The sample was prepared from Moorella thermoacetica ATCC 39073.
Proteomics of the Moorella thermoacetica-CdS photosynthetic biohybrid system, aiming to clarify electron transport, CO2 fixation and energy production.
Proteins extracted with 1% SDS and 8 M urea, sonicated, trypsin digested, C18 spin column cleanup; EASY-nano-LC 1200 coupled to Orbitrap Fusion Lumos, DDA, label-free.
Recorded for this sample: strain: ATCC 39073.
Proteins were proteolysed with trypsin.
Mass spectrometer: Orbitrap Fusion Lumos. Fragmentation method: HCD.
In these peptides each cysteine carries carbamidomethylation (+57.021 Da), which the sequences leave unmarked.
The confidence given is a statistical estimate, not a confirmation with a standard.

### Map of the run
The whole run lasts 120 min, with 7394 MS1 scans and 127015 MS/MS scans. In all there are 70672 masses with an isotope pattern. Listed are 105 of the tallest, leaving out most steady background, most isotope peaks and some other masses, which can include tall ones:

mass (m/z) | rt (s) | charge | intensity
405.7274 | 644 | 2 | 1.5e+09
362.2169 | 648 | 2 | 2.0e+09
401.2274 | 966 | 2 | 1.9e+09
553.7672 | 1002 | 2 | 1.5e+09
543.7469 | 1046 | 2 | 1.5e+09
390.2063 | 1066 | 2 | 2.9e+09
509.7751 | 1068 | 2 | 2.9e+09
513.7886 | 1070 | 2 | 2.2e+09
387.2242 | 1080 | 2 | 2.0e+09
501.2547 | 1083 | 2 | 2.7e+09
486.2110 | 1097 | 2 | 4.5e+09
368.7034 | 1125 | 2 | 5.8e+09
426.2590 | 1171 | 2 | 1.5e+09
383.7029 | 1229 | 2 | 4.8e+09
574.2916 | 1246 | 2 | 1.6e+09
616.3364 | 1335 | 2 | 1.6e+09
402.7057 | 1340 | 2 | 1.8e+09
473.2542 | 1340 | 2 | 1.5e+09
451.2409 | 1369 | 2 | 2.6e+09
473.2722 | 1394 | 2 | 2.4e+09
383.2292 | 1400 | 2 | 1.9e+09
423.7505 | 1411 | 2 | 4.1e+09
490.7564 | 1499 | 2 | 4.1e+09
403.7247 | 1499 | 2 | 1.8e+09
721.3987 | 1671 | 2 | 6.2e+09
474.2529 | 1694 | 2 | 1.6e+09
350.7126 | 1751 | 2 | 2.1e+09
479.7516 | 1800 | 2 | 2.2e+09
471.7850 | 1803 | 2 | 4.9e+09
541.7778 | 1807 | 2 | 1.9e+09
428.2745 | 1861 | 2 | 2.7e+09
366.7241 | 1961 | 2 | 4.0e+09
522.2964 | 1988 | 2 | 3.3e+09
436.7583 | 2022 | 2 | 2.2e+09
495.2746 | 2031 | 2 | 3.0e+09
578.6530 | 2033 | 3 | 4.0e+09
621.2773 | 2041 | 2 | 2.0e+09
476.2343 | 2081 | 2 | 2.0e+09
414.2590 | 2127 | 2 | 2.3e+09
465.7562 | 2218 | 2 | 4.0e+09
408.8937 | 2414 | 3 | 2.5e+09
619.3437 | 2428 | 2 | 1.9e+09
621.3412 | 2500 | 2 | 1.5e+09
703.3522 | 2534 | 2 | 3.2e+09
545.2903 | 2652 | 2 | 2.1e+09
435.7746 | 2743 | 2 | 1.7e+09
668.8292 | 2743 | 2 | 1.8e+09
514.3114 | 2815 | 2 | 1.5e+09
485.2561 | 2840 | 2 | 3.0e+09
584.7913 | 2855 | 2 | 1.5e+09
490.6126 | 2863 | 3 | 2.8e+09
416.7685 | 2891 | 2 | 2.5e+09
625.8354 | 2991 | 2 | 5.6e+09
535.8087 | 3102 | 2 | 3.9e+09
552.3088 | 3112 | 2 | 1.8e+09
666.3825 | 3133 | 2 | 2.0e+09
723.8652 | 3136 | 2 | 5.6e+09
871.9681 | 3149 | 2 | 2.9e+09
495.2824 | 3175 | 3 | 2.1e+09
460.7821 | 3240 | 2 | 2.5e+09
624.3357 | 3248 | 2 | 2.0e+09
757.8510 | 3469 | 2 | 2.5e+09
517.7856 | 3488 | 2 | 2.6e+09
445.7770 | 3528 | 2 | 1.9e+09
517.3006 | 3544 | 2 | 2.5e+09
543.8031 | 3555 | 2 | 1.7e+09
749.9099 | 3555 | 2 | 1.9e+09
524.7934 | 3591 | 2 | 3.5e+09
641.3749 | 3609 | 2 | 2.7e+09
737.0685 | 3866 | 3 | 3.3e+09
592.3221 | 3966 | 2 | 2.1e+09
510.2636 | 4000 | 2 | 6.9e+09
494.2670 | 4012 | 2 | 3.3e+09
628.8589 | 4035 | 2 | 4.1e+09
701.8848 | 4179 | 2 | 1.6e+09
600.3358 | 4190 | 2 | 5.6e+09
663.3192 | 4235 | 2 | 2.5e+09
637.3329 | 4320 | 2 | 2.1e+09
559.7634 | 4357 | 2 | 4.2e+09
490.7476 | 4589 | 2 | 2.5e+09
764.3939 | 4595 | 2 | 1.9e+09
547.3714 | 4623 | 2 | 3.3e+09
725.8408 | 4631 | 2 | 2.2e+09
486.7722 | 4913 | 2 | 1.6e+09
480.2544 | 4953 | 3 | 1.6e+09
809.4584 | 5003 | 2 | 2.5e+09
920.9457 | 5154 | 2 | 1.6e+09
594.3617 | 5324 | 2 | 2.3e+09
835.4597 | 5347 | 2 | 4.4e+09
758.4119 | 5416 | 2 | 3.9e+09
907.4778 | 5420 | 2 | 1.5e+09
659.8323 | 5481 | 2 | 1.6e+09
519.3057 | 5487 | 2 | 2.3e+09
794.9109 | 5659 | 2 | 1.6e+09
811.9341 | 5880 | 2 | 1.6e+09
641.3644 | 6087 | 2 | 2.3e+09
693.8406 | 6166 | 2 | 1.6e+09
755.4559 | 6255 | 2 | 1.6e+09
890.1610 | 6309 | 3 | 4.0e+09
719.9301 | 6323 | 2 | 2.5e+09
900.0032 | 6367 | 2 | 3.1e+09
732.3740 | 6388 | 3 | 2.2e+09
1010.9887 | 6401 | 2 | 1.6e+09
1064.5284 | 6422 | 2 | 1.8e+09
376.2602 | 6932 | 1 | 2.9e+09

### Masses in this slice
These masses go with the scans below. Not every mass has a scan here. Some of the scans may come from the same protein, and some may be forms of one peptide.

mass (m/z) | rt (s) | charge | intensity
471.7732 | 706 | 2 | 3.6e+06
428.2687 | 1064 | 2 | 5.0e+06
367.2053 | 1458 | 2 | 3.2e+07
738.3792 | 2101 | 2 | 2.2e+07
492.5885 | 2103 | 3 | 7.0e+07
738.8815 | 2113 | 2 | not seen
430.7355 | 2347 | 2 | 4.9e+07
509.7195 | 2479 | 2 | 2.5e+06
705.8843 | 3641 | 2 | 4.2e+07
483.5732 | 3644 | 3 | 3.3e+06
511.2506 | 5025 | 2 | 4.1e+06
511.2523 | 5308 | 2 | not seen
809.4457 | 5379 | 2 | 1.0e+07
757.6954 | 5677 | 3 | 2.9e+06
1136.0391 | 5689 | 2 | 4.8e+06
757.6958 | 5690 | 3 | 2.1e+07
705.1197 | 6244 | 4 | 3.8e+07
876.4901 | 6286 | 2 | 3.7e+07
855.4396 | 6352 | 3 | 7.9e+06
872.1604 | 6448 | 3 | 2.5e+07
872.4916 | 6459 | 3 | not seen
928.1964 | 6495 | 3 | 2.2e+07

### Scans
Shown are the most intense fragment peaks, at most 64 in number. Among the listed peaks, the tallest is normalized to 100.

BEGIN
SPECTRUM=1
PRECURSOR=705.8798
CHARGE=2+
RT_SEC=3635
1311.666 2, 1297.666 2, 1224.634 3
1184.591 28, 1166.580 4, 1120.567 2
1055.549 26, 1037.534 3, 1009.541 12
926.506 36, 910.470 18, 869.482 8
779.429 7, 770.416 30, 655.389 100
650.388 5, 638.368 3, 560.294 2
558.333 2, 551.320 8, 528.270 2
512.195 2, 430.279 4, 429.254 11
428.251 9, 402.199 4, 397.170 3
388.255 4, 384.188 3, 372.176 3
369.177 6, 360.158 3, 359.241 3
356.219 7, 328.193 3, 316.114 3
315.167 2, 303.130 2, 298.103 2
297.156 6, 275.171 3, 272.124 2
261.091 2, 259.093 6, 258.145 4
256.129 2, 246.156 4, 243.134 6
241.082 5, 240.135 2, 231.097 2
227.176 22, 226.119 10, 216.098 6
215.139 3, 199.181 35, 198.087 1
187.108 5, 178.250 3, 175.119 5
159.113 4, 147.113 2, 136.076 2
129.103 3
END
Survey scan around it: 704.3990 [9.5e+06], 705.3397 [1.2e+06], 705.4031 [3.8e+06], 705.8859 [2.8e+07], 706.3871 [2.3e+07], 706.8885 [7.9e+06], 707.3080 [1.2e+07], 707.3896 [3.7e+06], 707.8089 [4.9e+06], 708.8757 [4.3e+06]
Hits:
1. LLEEGVDPQALAR (very likely)
Source protein: Predicted sulfurylase large subunit, molybdopterin cytosine dinucleotide biosynthesis (Moth_2006, Q2RGY7)
What each peak is: 175.119 (y1), 199.181 (a2), 215.139 (int. LE-CO), 226.119 (int. PQ), 227.176 (b2), 231.097 (int. EE-CO), 241.082 (int. EE-H2O), 243.134 (int. LE), 246.156 (y2), 259.093 (int. EE), 272.124 (int. GVD), 297.156 (int. PQA), 298.103 (int. EEG-H2O), 316.114 (int. EEG), 356.219 (b3), 359.241 (y3), 369.177 (int. GVDP), 372.176 (int. LEE), 430.279 (y4), 558.333 (y5), 638.368 (y6-NH3), 655.389 (y6), 770.416 (y7), 869.482 (y8), 926.506 (y9), 1037.534 (y10-H2O), 1055.549 (y10), 1166.580 (y11-H2O), 1184.591 (y11), 1297.666 (y12)
Likely also present: VSSQVMEVYLQK (2+), giving 147.113 (y1), 187.108 (b2), 275.171 (y2), 388.255 (y3), 402.199 (b4), 551.320 (y4), 650.388 (y5), 779.429 (y6), 910.470 (y7), 1009.541 (y8), 1224.634 (y10), 1311.666 (y11)

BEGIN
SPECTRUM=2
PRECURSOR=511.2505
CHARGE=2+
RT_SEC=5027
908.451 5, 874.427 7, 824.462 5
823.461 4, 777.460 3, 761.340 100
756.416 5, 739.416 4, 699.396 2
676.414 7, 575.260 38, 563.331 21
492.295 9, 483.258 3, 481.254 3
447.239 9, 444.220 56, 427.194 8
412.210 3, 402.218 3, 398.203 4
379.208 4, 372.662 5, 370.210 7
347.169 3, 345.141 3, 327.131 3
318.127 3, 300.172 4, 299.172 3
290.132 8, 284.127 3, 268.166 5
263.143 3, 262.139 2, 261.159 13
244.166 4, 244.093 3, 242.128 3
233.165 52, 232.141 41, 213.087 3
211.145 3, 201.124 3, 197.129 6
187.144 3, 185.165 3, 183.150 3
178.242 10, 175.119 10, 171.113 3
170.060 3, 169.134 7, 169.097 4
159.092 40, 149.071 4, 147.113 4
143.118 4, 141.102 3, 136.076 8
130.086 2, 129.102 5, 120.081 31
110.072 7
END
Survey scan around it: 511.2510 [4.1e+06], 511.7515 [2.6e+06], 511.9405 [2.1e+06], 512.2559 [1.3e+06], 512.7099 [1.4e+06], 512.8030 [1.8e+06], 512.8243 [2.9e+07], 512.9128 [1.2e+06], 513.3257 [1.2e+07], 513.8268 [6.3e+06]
Hits:
1. FLWMPDGR (near certain)
Source protein: Predicted sulfurylase large subunit, molybdopterin cytosine dinucleotide biosynthesis (Moth_2006, Q2RGY7)
What each peak is: 120.081 (immonium F), 159.092 (immonium W), 175.119 (y1), 213.087 (int. PD), 232.141 (y2), 233.165 (a2), 261.159 (b2), 290.132 (int. WM-CO), 300.172 (int. LW), 318.127 (int. WM), 347.169 (y3), 372.662 (y6-NH3++), 427.194 (y4-NH3), 444.220 (y4), 447.239 (b3), 575.260 (y5), 761.340 (y6), 874.427 (y7)

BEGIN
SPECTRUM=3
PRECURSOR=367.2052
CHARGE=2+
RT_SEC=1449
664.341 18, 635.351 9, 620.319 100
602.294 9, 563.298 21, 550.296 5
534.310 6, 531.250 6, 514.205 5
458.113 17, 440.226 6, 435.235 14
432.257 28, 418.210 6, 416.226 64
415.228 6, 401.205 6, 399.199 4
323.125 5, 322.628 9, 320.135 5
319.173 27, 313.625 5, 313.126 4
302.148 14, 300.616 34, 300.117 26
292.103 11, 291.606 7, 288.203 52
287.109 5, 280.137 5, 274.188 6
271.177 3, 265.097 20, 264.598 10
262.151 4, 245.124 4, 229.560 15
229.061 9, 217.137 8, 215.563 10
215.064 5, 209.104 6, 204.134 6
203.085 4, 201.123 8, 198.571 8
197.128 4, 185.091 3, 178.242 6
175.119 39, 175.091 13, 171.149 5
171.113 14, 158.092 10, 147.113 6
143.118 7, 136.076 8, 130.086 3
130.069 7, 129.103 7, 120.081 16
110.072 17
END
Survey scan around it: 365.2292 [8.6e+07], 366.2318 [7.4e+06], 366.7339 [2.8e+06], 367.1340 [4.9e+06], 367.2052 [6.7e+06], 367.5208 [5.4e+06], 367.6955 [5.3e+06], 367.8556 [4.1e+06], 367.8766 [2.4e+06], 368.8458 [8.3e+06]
Hits:
1. IGMIGSR (near certain)
Source protein: Predicted sulfurylase large subunit, molybdopterin cytosine dinucleotide biosynthesis (Moth_2006, Q2RGY7)
What each peak is: 143.118 (a2), 158.092 (y1-NH3), 171.113 (b2), 175.119 (y1), 245.124 (y2-NH3), 262.151 (y2), 319.173 (y3), 415.228 (y4-NH3), 432.257 (y4), 563.298 (y5), 620.319 (y6)

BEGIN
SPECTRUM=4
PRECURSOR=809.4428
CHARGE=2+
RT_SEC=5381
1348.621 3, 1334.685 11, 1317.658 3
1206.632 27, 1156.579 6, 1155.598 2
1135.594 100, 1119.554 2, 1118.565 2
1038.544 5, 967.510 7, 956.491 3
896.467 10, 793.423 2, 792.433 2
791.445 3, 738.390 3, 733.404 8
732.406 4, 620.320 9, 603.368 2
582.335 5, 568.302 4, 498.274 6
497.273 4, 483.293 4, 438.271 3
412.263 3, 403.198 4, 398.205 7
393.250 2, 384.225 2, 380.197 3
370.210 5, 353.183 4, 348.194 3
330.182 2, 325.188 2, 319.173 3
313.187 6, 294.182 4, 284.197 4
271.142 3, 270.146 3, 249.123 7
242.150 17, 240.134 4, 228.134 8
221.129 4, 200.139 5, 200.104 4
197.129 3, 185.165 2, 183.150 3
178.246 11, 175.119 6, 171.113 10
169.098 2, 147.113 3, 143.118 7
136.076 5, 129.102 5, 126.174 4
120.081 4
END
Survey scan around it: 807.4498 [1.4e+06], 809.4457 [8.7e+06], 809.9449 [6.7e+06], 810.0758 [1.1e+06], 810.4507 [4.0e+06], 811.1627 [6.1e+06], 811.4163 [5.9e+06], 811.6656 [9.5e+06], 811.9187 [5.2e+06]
Compared with scan 3, the neutral mass is about 884.48 Da heavier. Shared peaks include scan 3's y1, y3 and y6.
Hits:
1. AVIQAPAAYIGMIGSR (near certain)
Source protein: Predicted sulfurylase large subunit, molybdopterin cytosine dinucleotide biosynthesis (Moth_2006, Q2RGY7)
What each peak is: 136.076 (immonium Y), 143.118 (a2), 169.098 (int. AP), 171.113 (b2), 175.119 (y1), 200.104 (int. QA), 240.134 (int. APA), 242.150 (int. IQ), 284.197 (b3), 313.187 (int. IQA), 319.173 (y3), 348.194 (int. AYI), 403.198 (int. PAAY), 483.293 (b5), 568.302 (y11++), 620.320 (y6), 733.404 (y7), 896.467 (y8), 967.510 (y9), 1038.544 (y10), 1118.565 (y11-NH3), 1135.594 (y11), 1206.632 (y12), 1317.658 (y13-NH3), 1334.685 (y13)

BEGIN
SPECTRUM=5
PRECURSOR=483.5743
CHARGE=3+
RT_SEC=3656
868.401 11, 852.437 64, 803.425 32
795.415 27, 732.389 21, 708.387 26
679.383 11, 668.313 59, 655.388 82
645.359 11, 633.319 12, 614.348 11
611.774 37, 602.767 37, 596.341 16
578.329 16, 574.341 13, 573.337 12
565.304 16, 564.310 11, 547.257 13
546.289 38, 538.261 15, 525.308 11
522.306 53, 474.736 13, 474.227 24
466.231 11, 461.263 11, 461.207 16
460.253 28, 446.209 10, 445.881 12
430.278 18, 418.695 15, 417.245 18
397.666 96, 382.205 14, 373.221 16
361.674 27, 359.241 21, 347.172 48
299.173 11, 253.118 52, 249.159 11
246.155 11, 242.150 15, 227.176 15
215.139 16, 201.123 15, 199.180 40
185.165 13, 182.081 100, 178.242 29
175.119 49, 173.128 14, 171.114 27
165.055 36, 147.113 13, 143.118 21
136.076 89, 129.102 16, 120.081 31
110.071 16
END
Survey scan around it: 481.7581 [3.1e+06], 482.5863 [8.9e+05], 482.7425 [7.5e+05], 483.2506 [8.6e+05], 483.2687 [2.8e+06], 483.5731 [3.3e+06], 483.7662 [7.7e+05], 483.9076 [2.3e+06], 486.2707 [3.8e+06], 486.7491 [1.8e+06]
Against scan 1, this peptide measures about 37.96 Da heavier. Shared peaks include scan 1's b2, y1, y2, y3, y4 and y6.
Hits:
1. LLEEGVDPQALAR, carrying a calcium ion in place of two protons (+37.947 Da) at an undetermined site (very likely)
Source protein: Predicted sulfurylase large subunit, molybdopterin cytosine dinucleotide biosynthesis (Moth_2006, Q2RGY7)
What each peak is: 175.119 (y1), 199.180 (a2), 227.176 (b2), 246.155 (y2), 359.241 (y3), 430.278 (y4), 445.881 (y12+++), 547.257 (y10++), 602.767 (y11-H2O++), 611.774 (y11++), 655.388 (y6), 668.313 (y12++)

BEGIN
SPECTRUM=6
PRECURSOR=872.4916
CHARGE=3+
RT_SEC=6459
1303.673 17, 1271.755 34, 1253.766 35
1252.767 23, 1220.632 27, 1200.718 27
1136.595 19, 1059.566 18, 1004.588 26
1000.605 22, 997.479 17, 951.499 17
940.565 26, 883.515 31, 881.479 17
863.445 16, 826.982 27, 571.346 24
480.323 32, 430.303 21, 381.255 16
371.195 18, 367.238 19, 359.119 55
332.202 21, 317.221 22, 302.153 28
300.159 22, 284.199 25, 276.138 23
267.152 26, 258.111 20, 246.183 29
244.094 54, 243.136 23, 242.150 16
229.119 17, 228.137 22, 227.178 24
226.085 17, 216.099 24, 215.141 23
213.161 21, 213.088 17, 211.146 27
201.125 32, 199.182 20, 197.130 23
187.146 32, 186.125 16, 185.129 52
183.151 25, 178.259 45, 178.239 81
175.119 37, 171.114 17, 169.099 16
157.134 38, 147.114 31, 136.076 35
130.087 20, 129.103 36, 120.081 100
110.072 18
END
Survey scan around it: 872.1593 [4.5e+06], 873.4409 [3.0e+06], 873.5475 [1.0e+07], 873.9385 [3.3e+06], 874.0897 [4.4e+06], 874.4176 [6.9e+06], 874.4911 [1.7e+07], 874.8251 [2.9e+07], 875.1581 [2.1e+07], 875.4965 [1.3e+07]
Hits:
1. LAFFQELLAALEEQRPAVAATVVK at M+1 (likely)
Source protein: Predicted sulfurylase large subunit, molybdopterin cytosine dinucleotide biosynthesis (Moth_2006, Q2RGY7), if the peptide is right
What each peak is: 120.081 (immonium F), 129.103 (y1-H2O), 130.087 (y1-NH3), 147.114 (y1), 157.134 (a2), 185.129 (b2), 215.141 (y4-NH3++), 242.150 (int. AVA), 246.183 (y2), 332.202 (b3), 371.195 (int. QEL), 571.346 (y6-NH3), 826.982 (y16++), 883.515 (y17++), 1004.588 (y19++)

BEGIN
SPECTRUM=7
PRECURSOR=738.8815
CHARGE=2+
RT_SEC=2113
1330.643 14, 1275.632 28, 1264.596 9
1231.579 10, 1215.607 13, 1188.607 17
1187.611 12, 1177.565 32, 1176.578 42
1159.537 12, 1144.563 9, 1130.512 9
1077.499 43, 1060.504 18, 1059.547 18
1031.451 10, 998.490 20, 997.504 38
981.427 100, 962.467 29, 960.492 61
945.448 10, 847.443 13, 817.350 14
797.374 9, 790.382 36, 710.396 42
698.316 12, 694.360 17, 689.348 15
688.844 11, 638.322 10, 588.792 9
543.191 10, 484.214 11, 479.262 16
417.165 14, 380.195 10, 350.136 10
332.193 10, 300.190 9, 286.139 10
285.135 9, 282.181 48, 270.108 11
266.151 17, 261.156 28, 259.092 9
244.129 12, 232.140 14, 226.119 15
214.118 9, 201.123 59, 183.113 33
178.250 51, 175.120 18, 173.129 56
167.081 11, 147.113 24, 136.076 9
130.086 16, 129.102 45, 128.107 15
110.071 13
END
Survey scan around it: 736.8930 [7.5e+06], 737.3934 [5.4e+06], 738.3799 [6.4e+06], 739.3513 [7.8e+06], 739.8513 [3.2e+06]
Hits:
1. VTVVDDRPDFANK at M+1 (near certain)
Source protein: Predicted sulfurylase large subunit, molybdopterin cytosine dinucleotide biosynthesis (Moth_2006, Q2RGY7)
What each peak is: 129.102 (y1-H2O), 130.086 (y1-NH3), 147.113 (y1), 173.129 (a2), 183.113 (b2-H2O), 201.123 (b2), 244.129 (y2-NH3), 261.156 (y2), 282.181 (b3-H2O), 300.190 (b3), 332.193 (y3), 479.262 (y4), 484.214 (int. DDRP), 588.792 (y10++), 638.322 (y11++), 688.844 (y12++), 689.348 (y12++ isotope), 847.443 (y7), 945.448 (y8-NH3), 962.467 (y8), 997.504 (b9), 1077.499 (y9), 1144.563 (b10), 1159.537 (y10-NH3), 1176.578 (y10), 1187.611 (a11), 1188.607 (a11 isotope), 1215.607 (b11), 1275.632 (y11)

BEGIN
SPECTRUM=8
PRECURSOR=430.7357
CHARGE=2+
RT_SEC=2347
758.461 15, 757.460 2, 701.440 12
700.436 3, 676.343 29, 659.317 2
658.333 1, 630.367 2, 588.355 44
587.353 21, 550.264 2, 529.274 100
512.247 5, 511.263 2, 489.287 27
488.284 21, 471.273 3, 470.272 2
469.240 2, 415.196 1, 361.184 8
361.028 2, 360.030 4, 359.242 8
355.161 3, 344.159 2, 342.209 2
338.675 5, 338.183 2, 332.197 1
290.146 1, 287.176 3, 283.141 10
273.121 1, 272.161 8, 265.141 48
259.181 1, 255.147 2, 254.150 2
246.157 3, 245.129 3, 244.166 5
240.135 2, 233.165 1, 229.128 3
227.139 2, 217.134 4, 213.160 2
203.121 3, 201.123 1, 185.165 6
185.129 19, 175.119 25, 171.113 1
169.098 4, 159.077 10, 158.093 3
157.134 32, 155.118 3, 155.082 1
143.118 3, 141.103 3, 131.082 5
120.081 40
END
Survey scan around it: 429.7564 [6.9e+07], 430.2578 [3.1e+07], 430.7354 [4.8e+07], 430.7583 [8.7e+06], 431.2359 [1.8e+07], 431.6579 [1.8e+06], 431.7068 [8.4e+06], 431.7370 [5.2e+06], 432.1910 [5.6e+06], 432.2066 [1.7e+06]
Hits:
1. ALFPAADR (near certain)
Source protein: Predicted sulfurylase large subunit, molybdopterin cytosine dinucleotide biosynthesis (Moth_2006, Q2RGY7)
What each peak is: 120.081 (immonium F), 141.103 (int. PA-CO), 157.134 (a2), 158.093 (y1-NH3), 169.098 (int. PA), 175.119 (y1), 185.129 (b2), 217.134 (int. FP-CO), 240.135 (int. PAA), 245.129 (int. FP), 265.141 (y5++), 273.121 (y2-NH3), 290.146 (y2), 332.197 (b3), 338.675 (y6++), 344.159 (y3-NH3), 355.161 (int. PAAD), 361.184 (y3), 415.196 (y4-NH3), 511.263 (y5-H2O), 512.247 (y5-NH3), 529.274 (y5), 658.333 (y6-H2O), 659.317 (y6-NH3), 676.343 (y6)
Likely also present: TGLVELAR (2+), giving 159.077 (b2), 246.157 (y2), 272.161 (b3), 359.242 (y3), 488.284 (y4), 587.353 (y5), 700.436 (y6), 757.460 (y7)

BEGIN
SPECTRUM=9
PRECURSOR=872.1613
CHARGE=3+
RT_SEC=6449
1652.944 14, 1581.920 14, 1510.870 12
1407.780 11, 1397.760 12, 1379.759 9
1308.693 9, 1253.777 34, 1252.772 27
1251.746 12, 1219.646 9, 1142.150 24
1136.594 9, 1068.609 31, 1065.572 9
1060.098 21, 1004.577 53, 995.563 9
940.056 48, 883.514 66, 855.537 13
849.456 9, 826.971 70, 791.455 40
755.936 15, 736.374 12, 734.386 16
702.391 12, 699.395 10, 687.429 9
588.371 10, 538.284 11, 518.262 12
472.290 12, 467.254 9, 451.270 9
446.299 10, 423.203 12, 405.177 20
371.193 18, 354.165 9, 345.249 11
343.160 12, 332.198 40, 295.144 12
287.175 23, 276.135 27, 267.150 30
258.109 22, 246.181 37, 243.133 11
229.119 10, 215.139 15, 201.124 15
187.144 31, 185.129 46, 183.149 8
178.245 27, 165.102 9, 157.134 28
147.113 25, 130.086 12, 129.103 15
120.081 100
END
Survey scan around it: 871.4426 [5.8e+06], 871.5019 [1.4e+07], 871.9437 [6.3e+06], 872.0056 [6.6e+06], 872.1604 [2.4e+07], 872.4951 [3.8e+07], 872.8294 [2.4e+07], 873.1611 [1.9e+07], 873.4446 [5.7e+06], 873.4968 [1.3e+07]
Hits:
1. LAFFQELLAALEEQRPAVAATVVK (near certain)
Source protein: Predicted sulfurylase large subunit, molybdopterin cytosine dinucleotide biosynthesis (Moth_2006, Q2RGY7)
What each peak is: 120.081 (immonium F), 129.103 (y1-H2O), 130.086 (y1-NH3), 147.113 (y1), 157.134 (a2), 185.129 (b2), 201.124 (int. TV), 215.139 (y4-NH3++), 243.133 (int. EL), 246.181 (y2), 258.109 (int. QE), 267.150 (int. FF-CO), 276.135 (int. FQ), 295.144 (int. FF), 332.198 (b3), 345.249 (y3), 371.193 (int. QEL), 405.177 (int. FQE), 423.203 (int. FFQ), 446.299 (y4), 518.262 (int. FQEL), 588.371 (y6), 699.395 (y13++), 736.374 (b6), 755.936 (y14++), 791.455 (y15++), 826.971 (y16++), 849.456 (b7), 855.537 (y9), 883.514 (y17++), 940.056 (y18++), 995.563 (y19-H2O++), 1004.577 (y19++), 1060.098 (y20-NH3++), 1068.609 (y20++), 1142.150 (y21++), 1379.759 (y13-H2O), 1397.760 (y13), 1510.870 (y14), 1581.920 (y15), 1652.944 (y16)

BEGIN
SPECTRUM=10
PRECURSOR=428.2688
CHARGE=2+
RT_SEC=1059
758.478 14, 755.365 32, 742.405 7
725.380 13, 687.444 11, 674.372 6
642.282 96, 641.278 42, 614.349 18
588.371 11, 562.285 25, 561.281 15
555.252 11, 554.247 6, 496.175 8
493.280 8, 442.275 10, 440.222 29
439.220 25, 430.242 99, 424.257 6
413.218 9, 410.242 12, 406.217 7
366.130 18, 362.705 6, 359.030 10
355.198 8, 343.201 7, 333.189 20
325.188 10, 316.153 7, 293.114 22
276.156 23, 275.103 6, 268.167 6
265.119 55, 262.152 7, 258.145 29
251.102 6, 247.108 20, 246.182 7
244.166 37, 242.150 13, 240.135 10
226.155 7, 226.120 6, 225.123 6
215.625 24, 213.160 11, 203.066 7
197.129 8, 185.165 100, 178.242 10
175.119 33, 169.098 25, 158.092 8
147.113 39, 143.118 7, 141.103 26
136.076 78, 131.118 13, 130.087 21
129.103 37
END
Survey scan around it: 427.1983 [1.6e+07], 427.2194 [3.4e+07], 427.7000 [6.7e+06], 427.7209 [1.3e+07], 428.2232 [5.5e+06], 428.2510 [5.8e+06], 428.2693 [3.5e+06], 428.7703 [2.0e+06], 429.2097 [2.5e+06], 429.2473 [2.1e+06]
Compared with scan 9, this peptide measures about 1758.94 Da lighter. Recurring here: that scan's y1, y2 and y6.
Hits:
1. PAVAATVVK (very likely)
Source protein: Predicted sulfurylase large subunit, molybdopterin cytosine dinucleotide biosynthesis (Moth_2006, Q2RGY7)
What each peak is: 129.103 (y1-H2O), 130.087 (y1-NH3), 141.103 (a2), 147.113 (y1), 169.098 (b2), 246.182 (y2), 268.167 (b3), 410.242 (b5), 493.280 (b6-H2O), 588.371 (y6), 687.444 (y7), 758.478 (y8)

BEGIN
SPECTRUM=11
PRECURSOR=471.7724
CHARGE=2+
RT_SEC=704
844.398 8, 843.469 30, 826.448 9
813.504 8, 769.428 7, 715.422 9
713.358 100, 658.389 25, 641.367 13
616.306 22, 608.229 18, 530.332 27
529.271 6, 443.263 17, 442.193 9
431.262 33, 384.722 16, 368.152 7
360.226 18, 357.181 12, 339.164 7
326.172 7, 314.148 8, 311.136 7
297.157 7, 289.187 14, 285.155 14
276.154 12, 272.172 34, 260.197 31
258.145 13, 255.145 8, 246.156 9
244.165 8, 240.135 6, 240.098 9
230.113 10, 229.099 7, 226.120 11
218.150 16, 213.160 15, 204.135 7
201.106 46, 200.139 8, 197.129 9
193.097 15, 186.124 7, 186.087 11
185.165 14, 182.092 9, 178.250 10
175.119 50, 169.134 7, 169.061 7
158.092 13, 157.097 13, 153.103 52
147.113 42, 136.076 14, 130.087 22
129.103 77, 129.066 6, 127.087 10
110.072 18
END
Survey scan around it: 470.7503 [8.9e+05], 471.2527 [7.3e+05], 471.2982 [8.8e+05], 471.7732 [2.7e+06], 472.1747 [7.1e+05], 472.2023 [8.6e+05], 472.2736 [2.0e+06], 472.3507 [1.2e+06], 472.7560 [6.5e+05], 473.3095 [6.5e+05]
Hits:
1. VGQQVAAAAK (near certain)
Source protein: Predicted sulfurylase large subunit, molybdopterin cytosine dinucleotide biosynthesis (Moth_2006, Q2RGY7)
What each peak is: 129.103 (a2), 130.087 (y1-NH3), 147.113 (y1), 157.097 (b2), 200.139 (y2-H2O), 218.150 (y2), 285.155 (b3), 289.187 (y3), 314.148 (int. GQQ), 360.226 (y4), 431.262 (y5), 530.332 (y6), 641.367 (y7-NH3), 658.389 (y7), 769.428 (y8-NH3), 826.448 (y9-NH3), 843.469 (y9)

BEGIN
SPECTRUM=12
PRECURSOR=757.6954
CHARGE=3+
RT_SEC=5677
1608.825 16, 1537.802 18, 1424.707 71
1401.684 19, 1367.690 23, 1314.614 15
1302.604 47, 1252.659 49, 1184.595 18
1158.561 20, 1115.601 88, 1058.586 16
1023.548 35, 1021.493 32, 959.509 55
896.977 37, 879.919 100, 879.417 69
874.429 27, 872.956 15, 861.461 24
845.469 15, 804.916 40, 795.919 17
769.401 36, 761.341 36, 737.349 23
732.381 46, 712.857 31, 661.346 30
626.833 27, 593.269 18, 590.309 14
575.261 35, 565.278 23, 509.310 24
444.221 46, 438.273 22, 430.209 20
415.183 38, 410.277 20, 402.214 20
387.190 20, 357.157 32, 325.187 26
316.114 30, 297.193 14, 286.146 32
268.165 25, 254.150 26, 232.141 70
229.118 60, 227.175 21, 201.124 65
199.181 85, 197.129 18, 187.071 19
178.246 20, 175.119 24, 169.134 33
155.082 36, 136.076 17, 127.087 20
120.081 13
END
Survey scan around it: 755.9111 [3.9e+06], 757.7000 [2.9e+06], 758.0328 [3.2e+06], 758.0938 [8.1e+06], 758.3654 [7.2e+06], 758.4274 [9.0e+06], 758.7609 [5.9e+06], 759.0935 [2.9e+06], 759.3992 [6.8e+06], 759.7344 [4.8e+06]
Against scan 2, the neutral mass is about 1249.58 Da heavier. The peaks in common include that scan's y1, y2, y4, y5, y6 and y7.
Hits:
1. VEGEVPGMAVGSHFLWMPDGR (near certain)
Source protein: Predicted sulfurylase large subunit, molybdopterin cytosine dinucleotide biosynthesis (Moth_2006, Q2RGY7)
What each peak is: 120.081 (immonium F), 175.119 (y1), 201.124 (a2), 229.118 (b2), 232.141 (y2), 254.150 (int. VPG), 316.114 (int. EGE), 357.157 (int. PGMA), 387.190 (a4), 415.183 (b4), 444.221 (y4), 575.261 (y5), 761.341 (y6), 874.429 (y7), 879.417 (y16++), 879.919 (y16++ isotope), 1021.493 (y8), 1158.561 (y9), 1302.604 (y11), 1401.684 (y12)
Likely also present: IIGPVALAIGDHGVNIAAMQVGR (3+), giving 227.175 (b2), 590.309 (y5), 661.346 (y6), 732.381 (y7), 845.469 (y8), 959.509 (y9), 1058.586 (y10), 1115.601 (y11), 1252.659 (y12), 1367.690 (y13), 1424.707 (y14), 1537.802 (y15), 1608.825 (y16)

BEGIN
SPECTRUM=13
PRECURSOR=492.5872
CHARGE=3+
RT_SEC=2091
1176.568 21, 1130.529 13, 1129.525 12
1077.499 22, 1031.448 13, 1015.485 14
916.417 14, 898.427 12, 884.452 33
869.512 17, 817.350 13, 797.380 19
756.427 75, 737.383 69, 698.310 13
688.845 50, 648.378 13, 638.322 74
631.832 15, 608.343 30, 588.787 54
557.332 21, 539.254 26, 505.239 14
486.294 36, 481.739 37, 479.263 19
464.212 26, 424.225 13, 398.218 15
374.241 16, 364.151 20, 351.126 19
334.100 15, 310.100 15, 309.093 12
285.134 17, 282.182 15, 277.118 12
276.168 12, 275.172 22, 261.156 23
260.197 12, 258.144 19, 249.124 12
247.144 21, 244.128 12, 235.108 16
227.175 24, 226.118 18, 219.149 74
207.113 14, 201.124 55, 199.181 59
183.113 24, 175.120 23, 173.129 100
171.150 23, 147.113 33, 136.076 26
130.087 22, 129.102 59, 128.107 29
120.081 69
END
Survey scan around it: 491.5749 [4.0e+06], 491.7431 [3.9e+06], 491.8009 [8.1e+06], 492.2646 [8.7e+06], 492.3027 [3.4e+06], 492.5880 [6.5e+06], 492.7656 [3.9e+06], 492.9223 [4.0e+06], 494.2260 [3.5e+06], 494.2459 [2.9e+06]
Hits:
1. VTVVDDRPDFANK (near certain)
Source protein: Predicted sulfurylase large subunit, molybdopterin cytosine dinucleotide biosynthesis (Moth_2006, Q2RGY7)
What each peak is: 120.081 (immonium F), 129.102 (y1-H2O), 130.087 (y1-NH3), 147.113 (y1), 173.129 (a2), 183.113 (b2-H2O), 201.124 (b2), 244.128 (y2-NH3), 261.156 (y2), 282.182 (b3-H2O), 424.225 (y7++), 479.263 (y4), 481.739 (y8++), 539.254 (y9++), 588.787 (y10++), 638.322 (y11++), 688.845 (y12++), 1077.499 (y9), 1176.568 (y10)
Likely also present: VFEAYVQK (2+), giving 247.144 (b2), 275.172 (y2), 374.241 (y3), 608.343 (y5), 737.383 (y6), 884.452 (y7)

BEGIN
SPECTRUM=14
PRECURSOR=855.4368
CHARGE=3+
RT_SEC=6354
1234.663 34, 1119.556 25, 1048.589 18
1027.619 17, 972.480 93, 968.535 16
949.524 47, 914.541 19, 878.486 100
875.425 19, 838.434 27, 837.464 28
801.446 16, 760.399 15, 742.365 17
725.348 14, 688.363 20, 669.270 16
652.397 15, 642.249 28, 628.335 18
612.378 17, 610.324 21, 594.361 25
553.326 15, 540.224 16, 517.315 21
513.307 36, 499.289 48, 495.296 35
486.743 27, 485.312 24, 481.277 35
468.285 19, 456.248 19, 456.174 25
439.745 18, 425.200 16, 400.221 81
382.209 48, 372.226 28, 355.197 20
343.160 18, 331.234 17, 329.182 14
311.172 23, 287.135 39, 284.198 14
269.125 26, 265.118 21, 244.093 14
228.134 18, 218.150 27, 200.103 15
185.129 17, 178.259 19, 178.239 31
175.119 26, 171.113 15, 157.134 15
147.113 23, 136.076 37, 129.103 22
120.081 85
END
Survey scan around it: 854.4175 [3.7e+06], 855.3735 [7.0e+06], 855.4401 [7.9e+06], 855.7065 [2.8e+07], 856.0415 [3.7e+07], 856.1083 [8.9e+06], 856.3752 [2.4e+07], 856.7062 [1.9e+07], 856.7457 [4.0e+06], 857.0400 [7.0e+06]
Hits:
1. YEGPGAAVLEETLGEVAPEVLAGHR (very likely)
Source protein: Predicted sulfurylase large subunit, molybdopterin cytosine dinucleotide biosynthesis (Moth_2006, Q2RGY7)
What each peak is: 136.076 (immonium Y), 175.119 (y1), 200.103 (int. GAA), 265.118 (a2), 284.198 (int. AVL), 382.209 (y7-H2O++), 439.745 (y8++), 553.326 (y5), 652.397 (y6), 878.486 (y8), 949.524 (y9), 1048.589 (y10), 1234.663 (y12)

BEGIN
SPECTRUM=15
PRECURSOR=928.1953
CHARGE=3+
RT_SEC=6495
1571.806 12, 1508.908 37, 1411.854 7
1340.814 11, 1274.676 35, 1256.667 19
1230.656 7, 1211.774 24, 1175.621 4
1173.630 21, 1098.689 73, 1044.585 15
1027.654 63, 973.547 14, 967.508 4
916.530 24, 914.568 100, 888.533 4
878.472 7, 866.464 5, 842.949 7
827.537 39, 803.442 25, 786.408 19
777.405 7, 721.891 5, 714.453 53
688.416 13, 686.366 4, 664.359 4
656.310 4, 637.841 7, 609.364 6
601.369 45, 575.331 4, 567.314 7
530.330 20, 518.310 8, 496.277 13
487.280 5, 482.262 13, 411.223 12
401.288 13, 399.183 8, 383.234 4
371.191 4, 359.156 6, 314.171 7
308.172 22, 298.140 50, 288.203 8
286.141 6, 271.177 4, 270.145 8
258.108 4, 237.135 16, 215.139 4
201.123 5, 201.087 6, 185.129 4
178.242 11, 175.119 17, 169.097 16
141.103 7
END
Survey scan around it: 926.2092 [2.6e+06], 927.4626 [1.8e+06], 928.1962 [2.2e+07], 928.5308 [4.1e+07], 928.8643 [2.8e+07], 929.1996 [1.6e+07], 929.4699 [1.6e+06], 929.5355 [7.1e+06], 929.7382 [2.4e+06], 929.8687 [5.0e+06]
Hits:
1. VHAPIGLDIGAETPAEIAISILAEIIR (near certain)
Source protein: Predicted sulfurylase large subunit, molybdopterin cytosine dinucleotide biosynthesis (Moth_2006, Q2RGY7)
What each peak is: 141.103 (int. AP-CO), 169.097 (int. AP), 175.119 (y1), 185.129 (int. IA), 201.087 (int. AE), 201.123 (int. IS), 237.135 (b2), 258.108 (int. GAE), 270.145 (int. TPA), 271.177 (y2-NH3), 286.141 (int. GLD), 288.203 (y2), 298.140 (int. PAE), 308.172 (b3), 314.171 (int. AEI), 359.156 (int. GAET), 371.191 (int. IGAE), 401.288 (y3), 411.223 (int. PAEI), 482.262 (int. PAEIA), 487.280 (b10++), 496.277 (int. PIGLD), 518.310 (b5), 530.330 (y4), 575.331 (b6), 601.369 (y5), 609.364 (int. PIGLDI), 637.841 (b13++), 686.366 (b14++), 688.416 (b7), 714.453 (y6), 721.891 (b15++), 777.405 (b16-H2O++), 786.408 (b16++), 803.442 (b8), 827.537 (y7), 842.949 (b17++), 878.472 (b18++), 888.533 (a9), 914.568 (y8), 916.530 (b9), 973.547 (b10), 1027.654 (y9), 1044.585 (b11), 1098.689 (y10), 1173.630 (b12), 1211.774 (y11), 1256.667 (b13-H2O), 1274.676 (b13), 1340.814 (y12), 1411.854 (y13), 1508.908 (y14), 1571.806 (b16)

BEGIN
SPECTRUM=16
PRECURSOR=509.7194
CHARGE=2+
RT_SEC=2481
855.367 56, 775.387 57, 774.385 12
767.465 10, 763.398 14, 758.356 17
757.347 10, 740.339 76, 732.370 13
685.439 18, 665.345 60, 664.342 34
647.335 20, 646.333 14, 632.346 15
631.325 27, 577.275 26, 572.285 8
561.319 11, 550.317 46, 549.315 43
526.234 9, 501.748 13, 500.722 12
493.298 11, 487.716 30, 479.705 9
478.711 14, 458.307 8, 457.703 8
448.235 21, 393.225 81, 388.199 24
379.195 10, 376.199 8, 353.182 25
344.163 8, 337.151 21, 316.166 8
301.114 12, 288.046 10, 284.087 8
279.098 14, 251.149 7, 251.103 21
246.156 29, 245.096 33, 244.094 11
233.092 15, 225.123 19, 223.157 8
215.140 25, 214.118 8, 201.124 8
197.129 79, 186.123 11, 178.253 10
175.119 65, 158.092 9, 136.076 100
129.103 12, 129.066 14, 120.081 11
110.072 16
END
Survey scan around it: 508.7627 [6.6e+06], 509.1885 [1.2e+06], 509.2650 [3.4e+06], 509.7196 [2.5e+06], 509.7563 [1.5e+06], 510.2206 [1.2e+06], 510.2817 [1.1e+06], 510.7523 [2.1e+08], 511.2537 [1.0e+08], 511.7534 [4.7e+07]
Hits:
1. YDYECLR (near certain)
Source protein: Predicted sulfurylase large subunit, molybdopterin cytosine dinucleotide biosynthesis (Moth_2006, Q2RGY7)
What each peak is: 136.076 (immonium Y), 158.092 (y1-NH3), 175.119 (y1), 251.103 (a2), 279.098 (b2), 448.235 (y3), 577.275 (y4), 740.339 (y5), 855.367 (y6)

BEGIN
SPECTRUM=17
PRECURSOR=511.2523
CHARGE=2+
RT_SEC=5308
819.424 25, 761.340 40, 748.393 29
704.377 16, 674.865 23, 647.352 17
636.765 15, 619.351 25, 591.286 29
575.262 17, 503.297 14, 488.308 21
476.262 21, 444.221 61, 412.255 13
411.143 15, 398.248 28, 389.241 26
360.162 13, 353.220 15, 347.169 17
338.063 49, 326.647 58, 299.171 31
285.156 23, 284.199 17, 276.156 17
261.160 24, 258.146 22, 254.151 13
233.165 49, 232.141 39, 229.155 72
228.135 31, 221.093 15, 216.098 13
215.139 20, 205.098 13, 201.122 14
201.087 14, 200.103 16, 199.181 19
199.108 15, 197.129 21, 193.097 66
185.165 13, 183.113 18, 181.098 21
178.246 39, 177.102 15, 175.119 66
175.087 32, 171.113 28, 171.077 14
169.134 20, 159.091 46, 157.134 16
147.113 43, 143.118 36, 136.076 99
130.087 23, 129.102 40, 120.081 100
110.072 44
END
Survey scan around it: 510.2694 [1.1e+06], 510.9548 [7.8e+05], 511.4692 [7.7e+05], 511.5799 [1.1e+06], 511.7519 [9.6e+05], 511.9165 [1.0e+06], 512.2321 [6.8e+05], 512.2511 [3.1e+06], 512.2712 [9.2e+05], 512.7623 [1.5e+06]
The same precursor as scan 2, but 5 min later. Recurring here: that scan's b2, y1, y2, y3, y4, y5 and y6.
Hits:
1. FLWMPDGR (near certain)
Source protein: Predicted sulfurylase large subunit, molybdopterin cytosine dinucleotide biosynthesis (Moth_2006, Q2RGY7)
What each peak is: 120.081 (immonium F), 159.091 (immonium W), 175.119 (y1), 232.141 (y2), 233.165 (a2), 261.160 (b2), 347.169 (y3), 444.221 (y4), 575.262 (y5), 761.340 (y6)

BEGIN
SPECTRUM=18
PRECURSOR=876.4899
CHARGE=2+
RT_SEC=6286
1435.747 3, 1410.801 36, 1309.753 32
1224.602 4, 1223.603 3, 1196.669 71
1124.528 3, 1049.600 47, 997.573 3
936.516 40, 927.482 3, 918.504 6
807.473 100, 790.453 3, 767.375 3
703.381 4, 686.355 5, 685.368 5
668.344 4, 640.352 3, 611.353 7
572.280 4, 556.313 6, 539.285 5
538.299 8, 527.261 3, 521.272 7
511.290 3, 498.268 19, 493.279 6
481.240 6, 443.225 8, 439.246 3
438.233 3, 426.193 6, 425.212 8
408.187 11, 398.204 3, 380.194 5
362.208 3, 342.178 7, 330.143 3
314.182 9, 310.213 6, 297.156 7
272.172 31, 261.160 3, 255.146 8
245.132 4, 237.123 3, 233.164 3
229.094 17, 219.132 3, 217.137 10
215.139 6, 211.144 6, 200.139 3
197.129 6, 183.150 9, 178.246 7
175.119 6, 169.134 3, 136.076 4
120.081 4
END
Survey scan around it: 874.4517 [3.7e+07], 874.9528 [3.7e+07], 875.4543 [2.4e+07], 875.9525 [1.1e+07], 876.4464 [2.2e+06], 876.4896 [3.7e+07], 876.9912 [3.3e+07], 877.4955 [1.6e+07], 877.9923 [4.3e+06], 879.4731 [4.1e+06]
Hits:
1. GGNITLFLEPVLPEPR (near certain)
Source protein: Predicted sulfurylase large subunit, molybdopterin cytosine dinucleotide biosynthesis (Moth_2006, Q2RGY7)
What each peak is: 120.081 (immonium F), 169.134 (int. PV-CO), 175.119 (y1), 183.150 (int. LP-CO), 197.129 (int. PV), 211.144 (int. LP), 215.139 (int. IT), 229.094 (b3), 233.164 (int. LF-CO), 255.146 (y2-NH3), 261.160 (int. LF), 272.172 (y2), 310.213 (int. PVL), 314.182 (a4), 342.178 (b4), 362.208 (int. TLF), 425.212 (b5-H2O), 443.225 (b5), 481.240 (y4-NH3), 498.268 (y4), 538.299 (b6-H2O), 539.285 (b6-NH3), 556.313 (b6), 611.353 (y5), 685.368 (b7-H2O), 686.355 (b7-NH3), 703.381 (b7), 790.453 (y7-NH3), 807.473 (y7), 918.504 (y8-H2O), 936.516 (y8), 1049.600 (y9), 1196.669 (y10), 1309.753 (y11), 1410.801 (y12)

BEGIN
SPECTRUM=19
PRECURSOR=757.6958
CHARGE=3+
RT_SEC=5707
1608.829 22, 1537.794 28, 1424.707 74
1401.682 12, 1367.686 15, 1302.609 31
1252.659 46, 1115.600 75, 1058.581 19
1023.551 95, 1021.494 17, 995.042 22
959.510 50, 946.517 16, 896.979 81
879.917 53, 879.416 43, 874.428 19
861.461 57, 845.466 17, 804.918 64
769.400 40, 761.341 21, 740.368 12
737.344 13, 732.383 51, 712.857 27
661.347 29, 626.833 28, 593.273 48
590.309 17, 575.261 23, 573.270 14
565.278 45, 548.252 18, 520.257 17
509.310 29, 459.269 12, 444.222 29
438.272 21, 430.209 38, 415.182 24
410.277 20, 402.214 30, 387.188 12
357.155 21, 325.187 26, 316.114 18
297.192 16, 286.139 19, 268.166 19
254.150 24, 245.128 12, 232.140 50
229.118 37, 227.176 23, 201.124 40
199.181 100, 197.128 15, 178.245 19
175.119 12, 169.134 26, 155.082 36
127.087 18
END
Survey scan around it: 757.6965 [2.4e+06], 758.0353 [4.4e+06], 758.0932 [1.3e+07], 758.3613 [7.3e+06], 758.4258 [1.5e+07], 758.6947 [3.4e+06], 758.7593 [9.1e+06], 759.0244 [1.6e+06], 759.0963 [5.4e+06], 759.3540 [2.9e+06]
Same precursor as scan 12. Shared peaks include that scan's y4, y5, y6, y7, y8, y11, y12 and y16++.
Hits:
1. VEGEVPGMAVGSHFLWMPDGR (near certain)
Source protein: Predicted sulfurylase large subunit, molybdopterin cytosine dinucleotide biosynthesis (Moth_2006, Q2RGY7)
What each peak is: 175.119 (y1), 201.124 (a2), 229.118 (b2), 232.140 (y2), 286.139 (b3), 387.188 (a4), 415.182 (b4), 444.222 (y4), 575.261 (y5), 761.341 (y6), 874.428 (y7), 879.416 (y16++), 879.917 (y16++ isotope), 1021.494 (y8), 1302.609 (y11), 1401.682 (y12)
Likely also present: IIGPVALAIGDHGVNIAAMQVGR (3+), giving 227.176 (b2), 459.269 (y4), 590.309 (y5), 661.347 (y6), 732.383 (y7), 845.466 (y8), 959.510 (y9), 1058.581 (y10), 1115.600 (y11), 1252.659 (y12), 1367.686 (y13), 1424.707 (y14), 1537.794 (y15), 1608.829 (y16)

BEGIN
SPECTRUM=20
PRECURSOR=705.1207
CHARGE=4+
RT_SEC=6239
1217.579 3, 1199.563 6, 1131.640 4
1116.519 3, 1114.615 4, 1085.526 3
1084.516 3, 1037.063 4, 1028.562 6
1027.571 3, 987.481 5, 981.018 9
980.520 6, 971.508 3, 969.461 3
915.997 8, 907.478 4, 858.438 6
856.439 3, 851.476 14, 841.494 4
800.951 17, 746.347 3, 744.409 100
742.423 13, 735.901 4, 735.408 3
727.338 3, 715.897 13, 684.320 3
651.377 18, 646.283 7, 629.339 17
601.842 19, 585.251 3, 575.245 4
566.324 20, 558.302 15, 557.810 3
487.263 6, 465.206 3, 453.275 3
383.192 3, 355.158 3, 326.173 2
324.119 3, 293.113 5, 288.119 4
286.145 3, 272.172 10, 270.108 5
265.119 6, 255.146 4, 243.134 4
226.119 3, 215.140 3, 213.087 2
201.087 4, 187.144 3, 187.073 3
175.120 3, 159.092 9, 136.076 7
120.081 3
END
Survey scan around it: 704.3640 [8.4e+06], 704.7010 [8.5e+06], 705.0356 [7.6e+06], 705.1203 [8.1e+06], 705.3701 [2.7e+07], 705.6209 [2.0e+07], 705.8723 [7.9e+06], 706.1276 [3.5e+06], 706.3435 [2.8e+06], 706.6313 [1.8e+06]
Compared with scan 14, the neutral mass is about 253.17 Da heavier. Recurring here: scan 14's y1. Moved by the same mass, divided by the ion's charge: scan 14's y8 to 1131.640 (y10 here), y8++ to 566.324 (y10++ here).
Hits:
1. YEGPGAAVLEETLGEVAPEVLAGHRPR (near certain)
Source protein: Predicted sulfurylase large subunit, molybdopterin cytosine dinucleotide biosynthesis (Moth_2006, Q2RGY7)
What each peak is: 136.076 (immonium Y), 175.120 (y1), 187.073 (int. EG), 187.144 (int. TL-CO), 215.140 (int. TL), 226.119 (int. PGA), 243.134 (int. LE), 255.146 (y2-NH3), 265.119 (a2), 272.172 (y2), 293.113 (b2), 326.173 (int. PEV), 453.275 (y8++), 557.810 (y10-NH3++), 566.324 (y10++), 575.245 (b6), 601.842 (y11++), 646.283 (b7), 651.377 (y12++), 715.897 (y13++), 727.338 (b8-H2O), 735.408 (y14-H2O++), 735.901 (y14-NH3++), 744.409 (y14++), 800.951 (y15++), 851.476 (y16++), 858.438 (b9), 907.478 (y17-NH3++), 915.997 (y17++), 969.461 (b10-H2O), 971.508 (y18-H2O++), 980.520 (y18++), 981.018 (y18++ isotope), 987.481 (b10), 1037.063 (y19++), 1114.615 (y10-NH3), 1116.519 (b11), 1131.640 (y10), 1199.563 (b12-H2O), 1217.579 (b12)

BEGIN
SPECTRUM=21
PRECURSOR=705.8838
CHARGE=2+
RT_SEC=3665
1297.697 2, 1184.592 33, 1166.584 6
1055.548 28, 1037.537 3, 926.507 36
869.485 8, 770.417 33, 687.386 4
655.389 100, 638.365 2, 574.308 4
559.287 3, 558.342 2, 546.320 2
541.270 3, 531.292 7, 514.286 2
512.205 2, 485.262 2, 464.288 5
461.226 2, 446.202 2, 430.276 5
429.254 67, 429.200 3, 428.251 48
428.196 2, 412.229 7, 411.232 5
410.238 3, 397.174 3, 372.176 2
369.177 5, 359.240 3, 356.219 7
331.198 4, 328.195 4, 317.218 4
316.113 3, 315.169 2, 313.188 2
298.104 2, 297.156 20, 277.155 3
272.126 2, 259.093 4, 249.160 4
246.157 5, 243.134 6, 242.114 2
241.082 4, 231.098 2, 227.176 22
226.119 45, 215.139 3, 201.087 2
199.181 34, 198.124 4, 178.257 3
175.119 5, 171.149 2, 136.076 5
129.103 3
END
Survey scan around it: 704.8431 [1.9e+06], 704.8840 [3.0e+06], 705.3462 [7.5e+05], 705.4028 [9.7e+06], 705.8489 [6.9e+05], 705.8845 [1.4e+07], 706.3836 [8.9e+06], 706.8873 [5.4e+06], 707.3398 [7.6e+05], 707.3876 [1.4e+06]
The same precursor as scan 1. Recurring here: scan 1's y4, y5, y6, y7, y8, y9, y10 and y11.
Hits:
1. LLEEGVDPQALAR (near certain)
Source protein: Predicted sulfurylase large subunit, molybdopterin cytosine dinucleotide biosynthesis (Moth_2006, Q2RGY7)
What each peak is: 175.119 (y1), 198.124 (int. PQ-CO), 199.181 (a2), 215.139 (int. LE-CO), 226.119 (int. PQ), 227.176 (b2), 231.098 (int. EE-CO), 241.082 (int. EE-H2O), 243.134 (int. LE), 246.157 (y2), 259.093 (int. EE), 272.126 (int. GVD), 297.156 (int. PQA), 298.104 (int. EEG-H2O), 313.188 (int. QAL), 316.113 (int. EEG), 328.195 (y6++), 356.219 (b3), 359.240 (y3), 369.177 (int. GVDP), 372.176 (int. LEE), 410.238 (int. PQAL), 429.200 (int. LEEG), 430.276 (y4), 485.262 (b4), 558.342 (y5), 638.365 (y6-NH3), 655.389 (y6), 770.417 (y7), 869.485 (y8), 926.507 (y9), 1037.537 (y10-H2O), 1055.548 (y10), 1166.584 (y11-H2O), 1184.592 (y11)

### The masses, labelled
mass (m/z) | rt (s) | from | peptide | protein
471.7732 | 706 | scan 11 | VGQQVAAAAK | Predicted sulfurylase large subunit, molybdopterin cytosine dinucleotide biosynthesis (Q2RGY7)
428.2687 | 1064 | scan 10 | PAVAATVVK | Predicted sulfurylase large subunit, molybdopterin cytosine dinucleotide biosynthesis (Q2RGY7)
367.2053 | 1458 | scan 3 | IGMIGSR | Predicted sulfurylase large subunit, molybdopterin cytosine dinucleotide biosynthesis (Q2RGY7)
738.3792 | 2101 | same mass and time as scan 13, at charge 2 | VTVVDDRPDFANK | Predicted sulfurylase large subunit, molybdopterin cytosine dinucleotide biosynthesis (Q2RGY7)
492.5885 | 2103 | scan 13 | VTVVDDRPDFANK | Predicted sulfurylase large subunit, molybdopterin cytosine dinucleotide biosynthesis (Q2RGY7)
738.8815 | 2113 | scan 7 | VTVVDDRPDFANK at M+1 | Predicted sulfurylase large subunit, molybdopterin cytosine dinucleotide biosynthesis (Q2RGY7)
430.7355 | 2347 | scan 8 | ALFPAADR | Predicted sulfurylase large subunit, molybdopterin cytosine dinucleotide biosynthesis (Q2RGY7)
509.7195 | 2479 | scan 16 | YDYECLR | Predicted sulfurylase large subunit, molybdopterin cytosine dinucleotide biosynthesis (Q2RGY7)
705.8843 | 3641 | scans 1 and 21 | LLEEGVDPQALAR | Predicted sulfurylase large subunit, molybdopterin cytosine dinucleotide biosynthesis (Q2RGY7)
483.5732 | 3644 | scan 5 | LLEEGVDPQALAR and a calcium ion in place of two protons (+37.947 Da), position not fixed by the fragments | Predicted sulfurylase large subunit, molybdopterin cytosine dinucleotide biosynthesis (Q2RGY7)
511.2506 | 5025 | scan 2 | FLWMPDGR | Predicted sulfurylase large subunit, molybdopterin cytosine dinucleotide biosynthesis (Q2RGY7)
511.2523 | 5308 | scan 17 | FLWMPDGR | Predicted sulfurylase large subunit, molybdopterin cytosine dinucleotide biosynthesis (Q2RGY7)
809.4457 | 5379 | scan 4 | AVIQAPAAYIGMIGSR | Predicted sulfurylase large subunit, molybdopterin cytosine dinucleotide biosynthesis (Q2RGY7)
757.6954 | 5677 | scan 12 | VEGEVPGMAVGSHFLWMPDGR | Predicted sulfurylase large subunit, molybdopterin cytosine dinucleotide biosynthesis (Q2RGY7)
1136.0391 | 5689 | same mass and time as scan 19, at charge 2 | VEGEVPGMAVGSHFLWMPDGR | Predicted sulfurylase large subunit, molybdopterin cytosine dinucleotide biosynthesis (Q2RGY7)
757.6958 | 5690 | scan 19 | VEGEVPGMAVGSHFLWMPDGR | Predicted sulfurylase large subunit, molybdopterin cytosine dinucleotide biosynthesis (Q2RGY7)
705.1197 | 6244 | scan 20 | YEGPGAAVLEETLGEVAPEVLAGHRPR | Predicted sulfurylase large subunit, molybdopterin cytosine dinucleotide biosynthesis (Q2RGY7)
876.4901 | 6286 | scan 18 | GGNITLFLEPVLPEPR | Predicted sulfurylase large subunit, molybdopterin cytosine dinucleotide biosynthesis (Q2RGY7)
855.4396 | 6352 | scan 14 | YEGPGAAVLEETLGEVAPEVLAGHR | Predicted sulfurylase large subunit, molybdopterin cytosine dinucleotide biosynthesis (Q2RGY7)
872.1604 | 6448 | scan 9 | LAFFQELLAALEEQRPAVAATVVK | Predicted sulfurylase large subunit, molybdopterin cytosine dinucleotide biosynthesis (Q2RGY7)
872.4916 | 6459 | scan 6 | LAFFQELLAALEEQRPAVAATVVK at M+1 (uncertain) | Predicted sulfurylase large subunit, molybdopterin cytosine dinucleotide biosynthesis (Q2RGY7), if the peptide is right
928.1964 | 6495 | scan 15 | VHAPIGLDIGAETPAEIAISILAEIIR | Predicted sulfurylase large subunit, molybdopterin cytosine dinucleotide biosynthesis (Q2RGY7)

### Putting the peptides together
- Scans 1, 2, 3, 4, 5, 7, 8, 9, 10, 11, 12, 13, 14, 15, 16, 17, 18, 19, 20 and 21: 15 peptides of Predicted sulfurylase large subunit, molybdopterin cytosine dinucleotide biosynthesis (Moth_2006, Q2RGY7). These scans cover residues 4-75, 83-98, 107-116, 122-142, 172-194 and 204-243 of its 249 residues. Scan 6 may belong here too.